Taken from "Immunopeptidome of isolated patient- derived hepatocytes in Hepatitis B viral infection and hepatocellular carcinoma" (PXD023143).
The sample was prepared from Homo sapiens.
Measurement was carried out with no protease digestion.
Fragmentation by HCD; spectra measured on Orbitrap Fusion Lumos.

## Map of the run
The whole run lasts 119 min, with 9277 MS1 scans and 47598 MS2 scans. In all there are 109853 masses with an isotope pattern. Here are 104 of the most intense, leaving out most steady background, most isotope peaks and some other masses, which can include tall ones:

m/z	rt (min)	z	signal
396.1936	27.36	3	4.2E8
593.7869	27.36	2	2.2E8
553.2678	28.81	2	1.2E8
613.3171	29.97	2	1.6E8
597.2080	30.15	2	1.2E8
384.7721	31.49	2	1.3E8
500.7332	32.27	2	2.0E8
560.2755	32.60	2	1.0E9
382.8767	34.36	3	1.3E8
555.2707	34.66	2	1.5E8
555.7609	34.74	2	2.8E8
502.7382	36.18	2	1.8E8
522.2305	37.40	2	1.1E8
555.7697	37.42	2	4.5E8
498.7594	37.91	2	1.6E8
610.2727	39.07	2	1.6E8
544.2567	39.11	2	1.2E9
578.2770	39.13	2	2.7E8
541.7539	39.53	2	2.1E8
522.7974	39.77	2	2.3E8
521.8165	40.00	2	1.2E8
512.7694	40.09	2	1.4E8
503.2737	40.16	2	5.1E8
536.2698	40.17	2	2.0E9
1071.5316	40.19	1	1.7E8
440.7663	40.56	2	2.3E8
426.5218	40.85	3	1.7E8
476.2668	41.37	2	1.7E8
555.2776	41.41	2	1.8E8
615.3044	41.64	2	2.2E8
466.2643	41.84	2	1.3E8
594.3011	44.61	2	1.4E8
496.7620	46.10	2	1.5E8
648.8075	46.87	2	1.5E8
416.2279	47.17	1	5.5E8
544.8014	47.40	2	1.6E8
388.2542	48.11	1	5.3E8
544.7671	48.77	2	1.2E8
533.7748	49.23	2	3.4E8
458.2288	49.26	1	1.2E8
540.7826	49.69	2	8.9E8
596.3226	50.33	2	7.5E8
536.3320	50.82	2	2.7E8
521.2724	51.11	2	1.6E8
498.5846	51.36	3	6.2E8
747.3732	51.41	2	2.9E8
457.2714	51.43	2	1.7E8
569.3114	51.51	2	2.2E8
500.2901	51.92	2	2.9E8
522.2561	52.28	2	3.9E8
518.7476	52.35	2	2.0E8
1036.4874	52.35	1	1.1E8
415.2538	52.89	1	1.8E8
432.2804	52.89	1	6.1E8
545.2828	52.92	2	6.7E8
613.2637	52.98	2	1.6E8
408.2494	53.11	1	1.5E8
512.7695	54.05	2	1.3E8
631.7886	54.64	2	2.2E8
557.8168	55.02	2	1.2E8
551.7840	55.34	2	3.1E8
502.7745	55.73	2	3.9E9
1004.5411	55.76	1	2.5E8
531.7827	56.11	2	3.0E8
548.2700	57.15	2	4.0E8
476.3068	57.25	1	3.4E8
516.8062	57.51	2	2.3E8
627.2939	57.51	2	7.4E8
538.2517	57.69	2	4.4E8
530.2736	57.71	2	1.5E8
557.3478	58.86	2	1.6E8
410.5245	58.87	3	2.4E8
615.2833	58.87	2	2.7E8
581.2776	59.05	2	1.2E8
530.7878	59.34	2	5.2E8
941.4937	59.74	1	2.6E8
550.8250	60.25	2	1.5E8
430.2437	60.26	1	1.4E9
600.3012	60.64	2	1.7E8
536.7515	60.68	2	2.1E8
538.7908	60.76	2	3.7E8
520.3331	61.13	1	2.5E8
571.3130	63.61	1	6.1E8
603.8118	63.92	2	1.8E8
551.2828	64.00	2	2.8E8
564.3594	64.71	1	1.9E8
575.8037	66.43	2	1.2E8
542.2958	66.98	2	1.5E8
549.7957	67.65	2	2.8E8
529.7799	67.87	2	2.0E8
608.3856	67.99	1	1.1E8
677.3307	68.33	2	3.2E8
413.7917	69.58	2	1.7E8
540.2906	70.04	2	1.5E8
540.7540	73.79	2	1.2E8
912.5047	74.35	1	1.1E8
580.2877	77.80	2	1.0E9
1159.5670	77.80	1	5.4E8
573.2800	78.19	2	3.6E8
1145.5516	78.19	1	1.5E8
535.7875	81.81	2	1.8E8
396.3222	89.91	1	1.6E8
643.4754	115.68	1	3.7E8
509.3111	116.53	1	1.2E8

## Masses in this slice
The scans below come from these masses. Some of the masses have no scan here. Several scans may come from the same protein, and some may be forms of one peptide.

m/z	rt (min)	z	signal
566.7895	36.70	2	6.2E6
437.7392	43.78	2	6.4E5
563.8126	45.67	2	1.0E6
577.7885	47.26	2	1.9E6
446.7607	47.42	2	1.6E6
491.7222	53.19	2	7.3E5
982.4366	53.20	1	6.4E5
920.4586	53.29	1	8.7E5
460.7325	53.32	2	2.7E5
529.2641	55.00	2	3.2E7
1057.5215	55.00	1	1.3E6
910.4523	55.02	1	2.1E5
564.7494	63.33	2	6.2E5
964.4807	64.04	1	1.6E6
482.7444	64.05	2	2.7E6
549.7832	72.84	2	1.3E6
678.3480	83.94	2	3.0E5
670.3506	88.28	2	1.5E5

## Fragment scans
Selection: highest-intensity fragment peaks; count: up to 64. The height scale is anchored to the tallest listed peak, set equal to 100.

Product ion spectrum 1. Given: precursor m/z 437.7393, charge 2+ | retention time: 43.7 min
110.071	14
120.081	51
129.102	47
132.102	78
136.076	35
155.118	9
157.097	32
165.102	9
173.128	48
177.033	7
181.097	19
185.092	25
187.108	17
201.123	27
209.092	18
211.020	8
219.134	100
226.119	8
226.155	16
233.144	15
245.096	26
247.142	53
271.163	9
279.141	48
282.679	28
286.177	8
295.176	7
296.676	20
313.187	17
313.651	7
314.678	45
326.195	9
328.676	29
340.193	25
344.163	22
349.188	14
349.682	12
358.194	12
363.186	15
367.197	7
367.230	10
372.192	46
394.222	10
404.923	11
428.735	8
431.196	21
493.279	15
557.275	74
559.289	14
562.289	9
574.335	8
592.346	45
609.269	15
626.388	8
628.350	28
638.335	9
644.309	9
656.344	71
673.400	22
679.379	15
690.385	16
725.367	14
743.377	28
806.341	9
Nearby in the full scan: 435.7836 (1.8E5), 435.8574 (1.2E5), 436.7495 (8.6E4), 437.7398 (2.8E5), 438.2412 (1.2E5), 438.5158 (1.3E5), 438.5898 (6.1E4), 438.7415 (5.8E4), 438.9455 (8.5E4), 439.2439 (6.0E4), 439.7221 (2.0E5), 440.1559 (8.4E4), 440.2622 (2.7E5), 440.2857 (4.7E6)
Suggested sequence: SPKPM[+15.9949]VSL
Estimated confidence: secure, 99%
Annotation:
m/z 132.102: y1+
m/z 219.134: y2+
m/z 562.289: y5+
m/z 690.385: y6+
m/z 394.222: y7++
m/z 185.092: b2+
m/z 313.187: b3+
m/z 557.275: b5+
m/z 279.141: b5++
m/z 656.344: b6+
m/z 328.676: b6++
m/z 743.377: b7+
m/z 372.192: b7++
m/z 201.123: y2-H2O+
m/z 626.388: y6-CH4SO+
m/z 295.176: b3-H2O+
m/z 493.279: b5-CH4SO+
m/z 592.346: b6-CH4SO+
m/z 638.335: b6-H2O+
m/z 679.379: b7-CH4SO+
m/z 725.367: b7-H2O+
m/z 363.186: b7-H2O++
m/z 157.097: a2+
m/z 628.350: a6+
m/z 428.735: precursor-H2O++
m/z 187.108: int VS
m/z 226.155: int PK
m/z 245.096: int PM[+15.9949]
m/z 344.163: int PM[+15.9949]V
m/z 431.196: int PM[+15.9949]VS

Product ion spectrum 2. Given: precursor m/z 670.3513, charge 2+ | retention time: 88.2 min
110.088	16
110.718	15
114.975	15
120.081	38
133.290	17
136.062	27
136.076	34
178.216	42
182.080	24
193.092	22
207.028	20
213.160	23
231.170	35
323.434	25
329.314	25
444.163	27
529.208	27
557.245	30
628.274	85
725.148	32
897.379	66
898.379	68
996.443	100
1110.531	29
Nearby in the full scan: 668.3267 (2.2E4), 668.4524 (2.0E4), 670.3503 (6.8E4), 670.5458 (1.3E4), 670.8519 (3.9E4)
Suggested sequence: MPDNAVPGDVLVL
Estimated confidence: probable, 90%
Annotation:
m/z 231.170: y2+
m/z 529.208: b5+
m/z 628.274: b6+
m/z 897.379: b9+
m/z 996.443: b10+
m/z 213.160: y2-H2O+
m/z 898.379: b9+ isotope

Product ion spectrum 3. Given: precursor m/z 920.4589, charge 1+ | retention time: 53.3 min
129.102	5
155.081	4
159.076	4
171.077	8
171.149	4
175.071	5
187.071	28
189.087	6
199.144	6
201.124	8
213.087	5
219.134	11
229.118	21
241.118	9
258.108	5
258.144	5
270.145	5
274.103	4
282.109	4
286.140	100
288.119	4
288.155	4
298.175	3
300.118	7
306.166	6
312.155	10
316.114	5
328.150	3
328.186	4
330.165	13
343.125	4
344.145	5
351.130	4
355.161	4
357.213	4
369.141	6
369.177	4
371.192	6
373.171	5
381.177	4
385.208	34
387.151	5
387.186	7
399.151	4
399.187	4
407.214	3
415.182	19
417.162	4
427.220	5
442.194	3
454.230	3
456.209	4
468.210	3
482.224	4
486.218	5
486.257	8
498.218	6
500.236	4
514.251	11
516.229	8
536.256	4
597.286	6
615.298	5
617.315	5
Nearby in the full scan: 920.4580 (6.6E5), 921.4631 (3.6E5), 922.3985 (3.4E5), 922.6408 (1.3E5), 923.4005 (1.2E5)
Suggested sequence: DAVVETSSL
Estimated confidence: secure, 99%
Annotation:
m/z 219.134: y2+
m/z 306.166: y3+
m/z 407.214: y4+
m/z 536.256: y5+
m/z 187.071: b2+
m/z 286.140: b3+
m/z 385.208: b4+
m/z 514.251: b5+
m/z 615.298: b6+
m/z 201.124: y2-H2O+
m/z 288.155: y3-H2O+
m/z 617.315: y6-H2O+
m/z 597.286: b6-H2O+
m/z 159.076: a2+
m/z 258.144: a3+
m/z 357.213: a4+
m/z 486.257: a5+
m/z 171.077: int TS-H2O
m/z 171.149: int VV-CO
m/z 175.071: int SS
m/z 189.087: int TS
m/z 199.144: int VV
m/z 229.118: int VE
m/z 312.155: int VET-H2O
m/z 328.186: int VVE
m/z 330.165: int VET

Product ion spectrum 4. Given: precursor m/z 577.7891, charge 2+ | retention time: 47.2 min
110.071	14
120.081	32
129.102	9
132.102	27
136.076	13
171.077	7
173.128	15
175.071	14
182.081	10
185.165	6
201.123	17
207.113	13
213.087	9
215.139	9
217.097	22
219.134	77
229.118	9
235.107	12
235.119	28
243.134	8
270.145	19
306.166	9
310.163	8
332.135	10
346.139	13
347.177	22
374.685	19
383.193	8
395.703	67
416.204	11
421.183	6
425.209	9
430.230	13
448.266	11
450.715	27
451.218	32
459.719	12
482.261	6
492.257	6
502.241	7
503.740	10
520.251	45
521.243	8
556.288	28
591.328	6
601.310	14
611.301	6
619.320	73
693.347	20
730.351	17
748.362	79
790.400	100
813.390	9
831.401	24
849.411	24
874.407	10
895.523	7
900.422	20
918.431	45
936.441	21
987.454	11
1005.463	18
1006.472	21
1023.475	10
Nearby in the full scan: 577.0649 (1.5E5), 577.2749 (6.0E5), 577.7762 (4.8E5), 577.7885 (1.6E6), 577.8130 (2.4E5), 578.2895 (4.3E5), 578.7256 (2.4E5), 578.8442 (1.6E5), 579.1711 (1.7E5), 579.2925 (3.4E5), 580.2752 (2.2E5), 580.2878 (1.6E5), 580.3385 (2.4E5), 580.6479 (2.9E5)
Relative to scan 3, the neutral mass is about 234.11 Da heavier. The peaks in common include that scan's y2+ and y3+. Shifted by that mass: scan 3's b2+ to 421.183 (b4+ here), b3+ to 520.251 (b5+ here), b4+ to 619.320 (b6+ here), b5+ to 748.362 (b7+ here), b6+ to 849.411 (b8+ here).
Suggested sequence: HPDAVVETSSL
Estimated confidence: secure, 99%
Annotation:
m/z 132.102: y1+
m/z 219.134: y2+
m/z 306.166: y3+
m/z 235.119: b2+
m/z 421.183: b4+
m/z 520.251: b5+
m/z 619.320: b6+
m/z 310.163: b6++
m/z 748.362: b7+
m/z 374.685: b7++
m/z 849.411: b8+
m/z 425.209: b8++
m/z 936.441: b9+
m/z 1023.475: b10+
m/z 201.123: y2-H2O+
m/z 332.135: b3-H2O+
m/z 502.241: b5-H2O+
m/z 601.310: b6-H2O+
m/z 730.351: b7-H2O+
m/z 831.401: b8-H2O+
m/z 416.204: b8-H2O++
m/z 918.431: b9-H2O+
m/z 459.719: b9-H2O++
m/z 1005.463: b10-H2O+
m/z 492.257: a5+
m/z 591.328: a6+
m/z 175.071: int SS
m/z 213.087: int PD
m/z 229.118: int VE
m/z 383.193: int PDAV
m/z 482.261: int PDAVV
m/z 611.301: int PDAVVE
m/z 110.071: Imm-H
Another precursor seems to contribute: FSEPHARFY, charge 2, m/z 577.28; its peaks: y1+ 182.081, b2+ 235.107, y4+ 556.288, y5+ 693.347, y6+ 790.400, y8+ 1006.472

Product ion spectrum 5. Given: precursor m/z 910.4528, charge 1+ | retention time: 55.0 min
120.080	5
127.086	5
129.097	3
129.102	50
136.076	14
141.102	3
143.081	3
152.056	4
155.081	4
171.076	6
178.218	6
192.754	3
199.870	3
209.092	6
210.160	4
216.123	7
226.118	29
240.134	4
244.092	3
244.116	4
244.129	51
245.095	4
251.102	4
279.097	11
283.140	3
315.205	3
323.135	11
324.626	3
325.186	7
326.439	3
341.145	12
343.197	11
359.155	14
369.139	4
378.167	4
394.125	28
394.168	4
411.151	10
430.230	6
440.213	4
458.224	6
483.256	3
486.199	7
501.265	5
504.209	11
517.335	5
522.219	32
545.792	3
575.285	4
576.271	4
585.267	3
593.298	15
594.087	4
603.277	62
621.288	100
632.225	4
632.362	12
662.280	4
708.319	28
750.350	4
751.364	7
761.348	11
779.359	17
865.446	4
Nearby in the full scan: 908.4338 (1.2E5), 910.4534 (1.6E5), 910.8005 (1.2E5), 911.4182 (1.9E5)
Suggested sequence: YDDKVSAL
Estimated confidence: secure, 99%
Annotation:
m/z 517.335: y5+
m/z 632.362: y6+
m/z 279.097: b2+
m/z 394.125: b3+
m/z 522.219: b4+
m/z 621.288: b5+
m/z 708.319: b6+
m/z 779.359: b7+
m/z 504.209: b4-H2O+
m/z 603.277: b5-H2O+
m/z 761.348: b7-H2O+
m/z 251.102: a2+
m/z 751.364: a7+
m/z 244.129: int DK
m/z 315.205: int KVS
m/z 343.197: int DKV
m/z 359.155: int DDK
m/z 430.230: int DKVS
m/z 458.224: int DDKV
m/z 136.076: Imm-Y

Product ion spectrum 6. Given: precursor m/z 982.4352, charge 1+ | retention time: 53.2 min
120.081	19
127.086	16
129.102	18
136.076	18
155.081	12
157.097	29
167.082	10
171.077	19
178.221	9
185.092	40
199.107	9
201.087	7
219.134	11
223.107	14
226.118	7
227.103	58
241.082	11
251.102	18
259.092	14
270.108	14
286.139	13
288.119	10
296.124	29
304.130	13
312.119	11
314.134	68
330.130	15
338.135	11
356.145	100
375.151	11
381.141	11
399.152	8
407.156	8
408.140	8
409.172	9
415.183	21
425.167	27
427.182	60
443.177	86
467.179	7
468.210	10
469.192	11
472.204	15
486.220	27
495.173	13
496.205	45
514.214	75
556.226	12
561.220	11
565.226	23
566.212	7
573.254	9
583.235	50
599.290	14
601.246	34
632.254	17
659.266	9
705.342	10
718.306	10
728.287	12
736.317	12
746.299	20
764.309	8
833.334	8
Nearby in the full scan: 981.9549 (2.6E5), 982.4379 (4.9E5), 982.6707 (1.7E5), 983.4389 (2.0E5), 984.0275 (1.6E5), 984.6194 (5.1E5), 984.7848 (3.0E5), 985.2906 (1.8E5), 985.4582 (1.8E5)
Suggested sequence: SPEEASYSL
Estimated confidence: secure, 99%
Annotation:
m/z 219.134: y2+
m/z 185.092: b2+
m/z 314.134: b3+
m/z 443.177: b4+
m/z 514.214: b5+
m/z 601.246: b6+
m/z 764.309: b7+
m/z 425.167: b4-H2O+
m/z 496.205: b5-H2O+
m/z 583.235: b6-H2O+
m/z 746.299: b7-H2O+
m/z 833.334: b8-H2O+
m/z 157.097: a2+
m/z 286.139: a3+
m/z 415.183: a4+
m/z 486.220: a5+
m/z 573.254: a6+
m/z 736.317: a7+
m/z 270.108: int EAS-H2O
m/z 288.119: int EAS
m/z 312.119: int EEA-H2O
m/z 330.130: int EEA
m/z 338.135: int SYS
m/z 356.145: int PEE
m/z 409.172: int ASYS
m/z 427.182: int PEEA
m/z 136.076: Imm-Y

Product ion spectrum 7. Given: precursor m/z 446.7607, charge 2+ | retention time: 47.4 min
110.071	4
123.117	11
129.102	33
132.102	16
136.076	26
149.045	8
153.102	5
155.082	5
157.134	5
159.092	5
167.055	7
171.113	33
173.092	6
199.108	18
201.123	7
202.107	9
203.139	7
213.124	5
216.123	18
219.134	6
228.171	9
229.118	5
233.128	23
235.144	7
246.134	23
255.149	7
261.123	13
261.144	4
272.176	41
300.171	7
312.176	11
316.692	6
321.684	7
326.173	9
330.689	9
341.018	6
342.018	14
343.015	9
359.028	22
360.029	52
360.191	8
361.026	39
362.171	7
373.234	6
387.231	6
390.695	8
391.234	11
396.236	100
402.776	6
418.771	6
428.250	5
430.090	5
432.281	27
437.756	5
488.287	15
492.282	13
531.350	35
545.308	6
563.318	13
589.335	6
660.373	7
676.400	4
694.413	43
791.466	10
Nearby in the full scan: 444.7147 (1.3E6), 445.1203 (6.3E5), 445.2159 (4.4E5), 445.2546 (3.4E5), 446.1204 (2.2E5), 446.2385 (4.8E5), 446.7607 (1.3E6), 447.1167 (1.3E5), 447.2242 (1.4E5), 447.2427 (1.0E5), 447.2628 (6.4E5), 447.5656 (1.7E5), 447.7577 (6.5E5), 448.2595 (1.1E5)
Suggested sequence: TPYVKTAL
Estimated confidence: secure, 99%
Annotation:
m/z 132.102: y1+
m/z 203.139: y2+
m/z 432.281: y4+
m/z 531.350: y5+
m/z 694.413: y6+
m/z 791.466: y7+
m/z 396.236: y7++
m/z 199.108: b2+
m/z 362.171: b3+
m/z 589.335: b5+
m/z 676.400: y6-H2O+
m/z 387.231: y7-H2O++
m/z 171.113: a2+
m/z 437.756: precursor-H2O++
m/z 360.191: int PYV
m/z 391.234: int YVK
m/z 488.287: int PYVK
m/z 492.282: int YVKT
m/z 660.373: int PYVKTA
m/z 136.076: Imm-Y

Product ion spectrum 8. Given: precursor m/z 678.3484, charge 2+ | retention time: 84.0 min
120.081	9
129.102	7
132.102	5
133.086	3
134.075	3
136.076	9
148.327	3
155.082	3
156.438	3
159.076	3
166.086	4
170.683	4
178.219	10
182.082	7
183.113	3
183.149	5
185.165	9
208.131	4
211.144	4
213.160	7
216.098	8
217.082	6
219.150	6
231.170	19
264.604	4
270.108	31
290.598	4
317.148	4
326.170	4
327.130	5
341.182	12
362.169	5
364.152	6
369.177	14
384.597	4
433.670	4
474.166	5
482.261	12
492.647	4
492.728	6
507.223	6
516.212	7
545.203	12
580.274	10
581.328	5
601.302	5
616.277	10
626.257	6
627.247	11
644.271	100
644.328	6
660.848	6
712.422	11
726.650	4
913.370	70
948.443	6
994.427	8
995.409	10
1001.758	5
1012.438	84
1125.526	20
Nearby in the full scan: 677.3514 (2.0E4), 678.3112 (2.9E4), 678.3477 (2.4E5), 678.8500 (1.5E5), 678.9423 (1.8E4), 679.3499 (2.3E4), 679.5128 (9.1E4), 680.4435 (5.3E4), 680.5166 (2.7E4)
Compared with scan 2, this peptide measures about 15.99 Da heavier. The peaks in common include scan 2's y2+. Moved by the same mass: that scan's b5+ to 545.203, b6+ to 644.271, b9+ to 913.370, b10+ to 1012.438.
Suggested sequence: M[+15.9949]PDNAVPGDVLVL
Estimated confidence: secure, 99%
Annotation:
m/z 132.102: y1+
m/z 231.170: y2+
m/z 712.422: y7+
m/z 474.166: b4+
m/z 545.203: b5+
m/z 644.271: b6+
m/z 913.370: b9+
m/z 1012.438: b10+
m/z 1125.526: b11+
m/z 213.160: y2-H2O+
m/z 580.274: b6-CH4SO+
m/z 626.257: b6-H2O+
m/z 627.247: b6-NH3+
m/z 948.443: b10-CH4SO+
m/z 994.427: b10-H2O+
m/z 995.409: b10-NH3+
m/z 616.277: a6+
m/z 155.082: int PG
m/z 270.108: int PGD
m/z 327.130: int PDN
m/z 369.177: int VPGD
m/z 482.261: int PGDVL
m/z 581.328: int PGDVLV

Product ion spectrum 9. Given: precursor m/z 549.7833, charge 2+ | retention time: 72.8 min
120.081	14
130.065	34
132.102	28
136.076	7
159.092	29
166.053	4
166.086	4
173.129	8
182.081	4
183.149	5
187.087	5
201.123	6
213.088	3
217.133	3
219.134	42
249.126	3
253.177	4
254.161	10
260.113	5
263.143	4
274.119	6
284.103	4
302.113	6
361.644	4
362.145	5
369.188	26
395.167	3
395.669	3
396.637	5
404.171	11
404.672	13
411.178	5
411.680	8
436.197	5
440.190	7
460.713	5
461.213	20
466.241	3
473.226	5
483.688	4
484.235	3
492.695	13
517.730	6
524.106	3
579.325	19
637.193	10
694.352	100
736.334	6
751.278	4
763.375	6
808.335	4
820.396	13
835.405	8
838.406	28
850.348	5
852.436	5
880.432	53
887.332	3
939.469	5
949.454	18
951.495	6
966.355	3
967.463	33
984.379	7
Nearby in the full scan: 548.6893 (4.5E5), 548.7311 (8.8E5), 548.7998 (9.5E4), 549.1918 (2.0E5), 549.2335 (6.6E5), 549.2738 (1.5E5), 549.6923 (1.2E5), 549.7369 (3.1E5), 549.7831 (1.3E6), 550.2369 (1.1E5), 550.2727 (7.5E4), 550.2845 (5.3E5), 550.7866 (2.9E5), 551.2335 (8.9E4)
Suggested sequence: RPDPIDWSL
Estimated confidence: secure, 99%
Annotation:
m/z 132.102: y1+
m/z 219.134: y2+
m/z 254.161: b2+
m/z 369.188: b3+
m/z 466.241: b4+
m/z 579.325: b5+
m/z 694.352: b6+
m/z 880.432: b7+
m/z 967.463: b8+
m/z 484.235: b8++
m/z 201.123: y2-H2O+
m/z 949.454: b8-H2O+
m/z 852.436: a7+
m/z 939.469: a8+
m/z 213.088: int PD
m/z 274.119: int WS
m/z 302.113: int DW
m/z 159.092: Imm-W

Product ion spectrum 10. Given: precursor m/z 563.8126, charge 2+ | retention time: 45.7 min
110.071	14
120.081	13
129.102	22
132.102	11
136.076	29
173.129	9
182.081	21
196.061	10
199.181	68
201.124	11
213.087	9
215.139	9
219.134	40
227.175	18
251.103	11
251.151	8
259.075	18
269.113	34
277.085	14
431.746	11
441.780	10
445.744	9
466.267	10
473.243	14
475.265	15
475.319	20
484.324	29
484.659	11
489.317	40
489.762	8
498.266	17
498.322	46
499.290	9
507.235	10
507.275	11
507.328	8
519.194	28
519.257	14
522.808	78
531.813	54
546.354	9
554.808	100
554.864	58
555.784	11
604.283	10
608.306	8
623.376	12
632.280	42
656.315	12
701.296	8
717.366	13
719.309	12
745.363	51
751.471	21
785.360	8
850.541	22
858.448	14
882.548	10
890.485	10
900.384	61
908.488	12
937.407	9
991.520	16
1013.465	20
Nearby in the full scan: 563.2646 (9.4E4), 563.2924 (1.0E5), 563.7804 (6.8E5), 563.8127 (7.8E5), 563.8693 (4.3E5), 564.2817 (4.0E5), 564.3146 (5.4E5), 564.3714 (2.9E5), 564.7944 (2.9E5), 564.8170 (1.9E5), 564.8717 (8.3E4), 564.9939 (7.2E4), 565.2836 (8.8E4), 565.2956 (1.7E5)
Suggested sequence: EM[+15.9949]VKKLYSL
Estimated confidence: secure, 99%
Annotation:
m/z 132.102: y1+
m/z 219.134: y2+
m/z 623.376: y5+
m/z 751.471: y6+
m/z 850.541: y7+
m/z 499.290: y8++
m/z 277.085: b2+
m/z 908.488: b7+
m/z 498.266: b8++
m/z 201.124: y2-H2O+
m/z 213.087: b2-CH4SO+
m/z 259.075: b2-H2O+
m/z 890.485: b7-H2O+
m/z 445.744: b7-H2O++
m/z 531.813: precursor-CH4SO++
m/z 554.808: precursor-H2O++
m/z 136.076: Imm-Y
Another precursor seems to contribute: LLDEHHISY, charge 2, m/z 563.78; its peaks: y1+ 182.081, b2+ 227.175, y2+ 269.113, y4+ 519.257, b5+ 608.306, y5+ 656.315, b6+ 745.363, y6+ 785.360, b7+ 858.448, y7+ 900.384, y8+ 1013.465

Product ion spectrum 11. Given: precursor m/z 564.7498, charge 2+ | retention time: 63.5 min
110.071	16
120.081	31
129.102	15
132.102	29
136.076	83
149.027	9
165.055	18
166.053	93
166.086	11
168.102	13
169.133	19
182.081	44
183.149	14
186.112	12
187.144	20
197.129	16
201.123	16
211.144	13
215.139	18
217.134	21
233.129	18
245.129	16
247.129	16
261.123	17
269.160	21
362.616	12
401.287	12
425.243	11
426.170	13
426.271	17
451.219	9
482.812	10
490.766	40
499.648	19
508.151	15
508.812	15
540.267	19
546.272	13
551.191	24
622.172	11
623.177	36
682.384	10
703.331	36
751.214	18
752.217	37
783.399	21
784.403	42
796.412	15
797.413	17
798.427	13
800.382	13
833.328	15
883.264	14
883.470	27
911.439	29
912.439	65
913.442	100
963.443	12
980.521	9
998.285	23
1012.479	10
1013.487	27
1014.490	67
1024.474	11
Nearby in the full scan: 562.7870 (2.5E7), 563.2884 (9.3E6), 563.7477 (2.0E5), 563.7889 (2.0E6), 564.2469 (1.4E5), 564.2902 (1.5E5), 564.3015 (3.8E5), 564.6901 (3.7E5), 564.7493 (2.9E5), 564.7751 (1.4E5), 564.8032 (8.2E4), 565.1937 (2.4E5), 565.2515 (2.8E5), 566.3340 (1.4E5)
Suggested sequence: YPIVDDPYM[+15.9949]
Estimated confidence: secure, 99%
Annotation:
m/z 166.053: y1+
m/z 426.170: y3+
m/z 261.123: b2+
m/z 703.331: b6+
m/z 800.382: b7+
m/z 963.443: b8+
m/z 233.129: a2+
m/z 136.076: Imm-Y

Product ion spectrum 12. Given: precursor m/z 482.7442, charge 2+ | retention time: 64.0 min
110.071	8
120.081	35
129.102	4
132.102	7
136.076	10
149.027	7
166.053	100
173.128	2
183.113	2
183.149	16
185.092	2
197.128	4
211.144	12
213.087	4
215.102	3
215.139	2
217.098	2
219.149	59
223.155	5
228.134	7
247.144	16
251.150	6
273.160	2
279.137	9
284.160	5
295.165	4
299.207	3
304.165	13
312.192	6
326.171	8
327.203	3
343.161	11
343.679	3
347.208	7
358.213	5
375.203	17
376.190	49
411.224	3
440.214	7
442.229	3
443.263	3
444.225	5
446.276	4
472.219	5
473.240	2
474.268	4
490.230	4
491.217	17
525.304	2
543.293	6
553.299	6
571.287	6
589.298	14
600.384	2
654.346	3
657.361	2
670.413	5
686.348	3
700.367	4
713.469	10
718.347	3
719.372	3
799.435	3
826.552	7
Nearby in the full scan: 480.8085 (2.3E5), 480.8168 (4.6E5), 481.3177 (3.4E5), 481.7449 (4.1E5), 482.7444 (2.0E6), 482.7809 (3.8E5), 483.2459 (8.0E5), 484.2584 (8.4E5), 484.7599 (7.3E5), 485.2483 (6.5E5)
Suggested sequence: FVGAVDPIM[+15.9949]
Estimated confidence: secure, 99%
Annotation:
m/z 166.053: y1+
m/z 279.137: y2+
m/z 376.190: y3+
m/z 491.217: y4+
m/z 718.347: y7+
m/z 247.144: b2+
m/z 304.165: b3+
m/z 375.203: b4+
m/z 474.268: b5+
m/z 589.298: b6+
m/z 686.348: b7+
m/z 799.435: b8+
m/z 215.139: y2-CH4SO+
m/z 312.192: y3-CH4SO+
m/z 654.346: y7-CH4SO+
m/z 571.287: b6-H2O+
m/z 219.149: a2+
m/z 347.208: a4+
m/z 446.276: a5+
m/z 183.149: int PI-CO
m/z 185.092: int DP-CO
m/z 211.144: int PI
m/z 213.087: int DP
m/z 215.102: int VD
m/z 228.134: int VGA
m/z 326.171: int DPI
m/z 327.203: int VGAV
m/z 343.161: int GAVD
m/z 120.081: Imm-F

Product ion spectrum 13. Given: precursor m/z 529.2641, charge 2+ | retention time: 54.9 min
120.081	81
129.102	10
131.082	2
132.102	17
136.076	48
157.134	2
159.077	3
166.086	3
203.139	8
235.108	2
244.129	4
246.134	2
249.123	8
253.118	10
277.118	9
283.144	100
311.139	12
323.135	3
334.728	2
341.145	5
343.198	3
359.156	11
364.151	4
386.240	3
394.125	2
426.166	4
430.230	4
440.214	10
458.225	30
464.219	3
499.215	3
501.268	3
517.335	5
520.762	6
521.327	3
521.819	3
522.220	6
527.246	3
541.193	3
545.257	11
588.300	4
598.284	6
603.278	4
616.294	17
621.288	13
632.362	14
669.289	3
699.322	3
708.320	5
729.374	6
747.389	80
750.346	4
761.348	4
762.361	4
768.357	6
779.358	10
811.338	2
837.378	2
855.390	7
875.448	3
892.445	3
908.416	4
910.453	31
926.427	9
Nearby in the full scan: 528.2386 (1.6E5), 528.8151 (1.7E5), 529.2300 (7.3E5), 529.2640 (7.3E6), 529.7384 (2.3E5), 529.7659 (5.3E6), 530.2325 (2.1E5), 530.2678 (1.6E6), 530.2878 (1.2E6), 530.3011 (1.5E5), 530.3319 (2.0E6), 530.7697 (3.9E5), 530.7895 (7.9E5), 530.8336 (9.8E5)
Compared with scan 5, this peptide measures about 147.07 Da heavier. The peaks in common include scan 5's y5+ and y6+. Shifted by that mass: scan 5's b2+ to 426.166 (b3+ here), b3+ to 541.193 (b4+ here), b4+ to 669.289 (b5+ here), b5+ to 768.357 (b6+ here), b6+ to 855.390 (b7+ here).
Suggested sequence: FYDDKVSAL
Estimated confidence: secure, 99%
Annotation:
m/z 132.102: y1+
m/z 203.139: y2+
m/z 517.335: y5+
m/z 632.362: y6+
m/z 747.389: y7+
m/z 910.453: y8+
m/z 311.139: b2+
m/z 426.166: b3+
m/z 541.193: b4+
m/z 669.289: b5+
m/z 768.357: b6+
m/z 855.390: b7+
m/z 926.427: b8+
m/z 729.374: y7-H2O+
m/z 892.445: y8-H2O+
m/z 750.346: b6-H2O+
m/z 837.378: b7-H2O+
m/z 908.416: b8-H2O+
m/z 283.144: a2+
m/z 131.082: int SA-CO
m/z 159.077: int SA
m/z 244.129: int DK
m/z 343.198: int DKV
m/z 359.156: int DDK
m/z 386.240: int KVSA
m/z 394.125: int YDD
m/z 430.230: int DKVS
m/z 458.225: int DDKV
m/z 522.220: int YDDK
m/z 120.081: Imm-F
m/z 136.076: Imm-Y

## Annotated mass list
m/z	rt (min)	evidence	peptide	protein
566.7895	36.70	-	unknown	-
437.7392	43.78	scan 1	SPKPM[+15.9949]VSL	TNS3
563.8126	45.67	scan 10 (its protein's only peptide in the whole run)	EM[+15.9949]VKKLYSL	IFT81 (rests on one peptide)
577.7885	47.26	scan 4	HPDAVVETSSL	SBNO1
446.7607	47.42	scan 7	TPYVKTAL	TNS3
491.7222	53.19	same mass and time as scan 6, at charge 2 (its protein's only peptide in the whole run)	SPEEASYSL	CNST (rests on one peptide)
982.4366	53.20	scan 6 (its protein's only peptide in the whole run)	SPEEASYSL	CNST (rests on one peptide)
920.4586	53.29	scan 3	DAVVETSSL	SBNO1
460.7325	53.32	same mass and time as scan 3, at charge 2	DAVVETSSL	SBNO1
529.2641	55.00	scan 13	FYDDKVSAL	TNS3
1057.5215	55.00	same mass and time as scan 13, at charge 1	FYDDKVSAL	TNS3
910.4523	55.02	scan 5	YDDKVSAL	TNS3
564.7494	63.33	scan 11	YPIVDDPYM[+15.9949]	SEPHS1
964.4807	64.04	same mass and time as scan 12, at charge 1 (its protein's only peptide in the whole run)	FVGAVDPIM[+15.9949]	ASL (rests on one peptide)
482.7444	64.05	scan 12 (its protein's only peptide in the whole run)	FVGAVDPIM[+15.9949]	ASL (rests on one peptide)
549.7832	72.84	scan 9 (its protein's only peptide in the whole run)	RPDPIDWSL	GATM (rests on one peptide)
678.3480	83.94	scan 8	M[+15.9949]PDNAVPGDVLVL	SEPHS1
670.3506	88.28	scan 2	MPDNAVPGDVLVL	SEPHS1

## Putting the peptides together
- Scans 1, 5, 7 and 13: 4 peptides of Tensin-3 (TNS3, Q68CZ2). These scans cover residues 143-151, 853-860 and 953-960 of its 1445 residues.
- Scans 2, 8 and 11: 2 peptides of Selenide, water dikinase 1 (SEPHS1, P49903). These scans cover residues 90-98 and 187-199 of its 392 residues.
- Scans 3 and 4: 2 peptides of Protein strawberry notch homolog 1 (SBNO1, A3KN83). These scans cover residues 256-266 of its 1393 residues.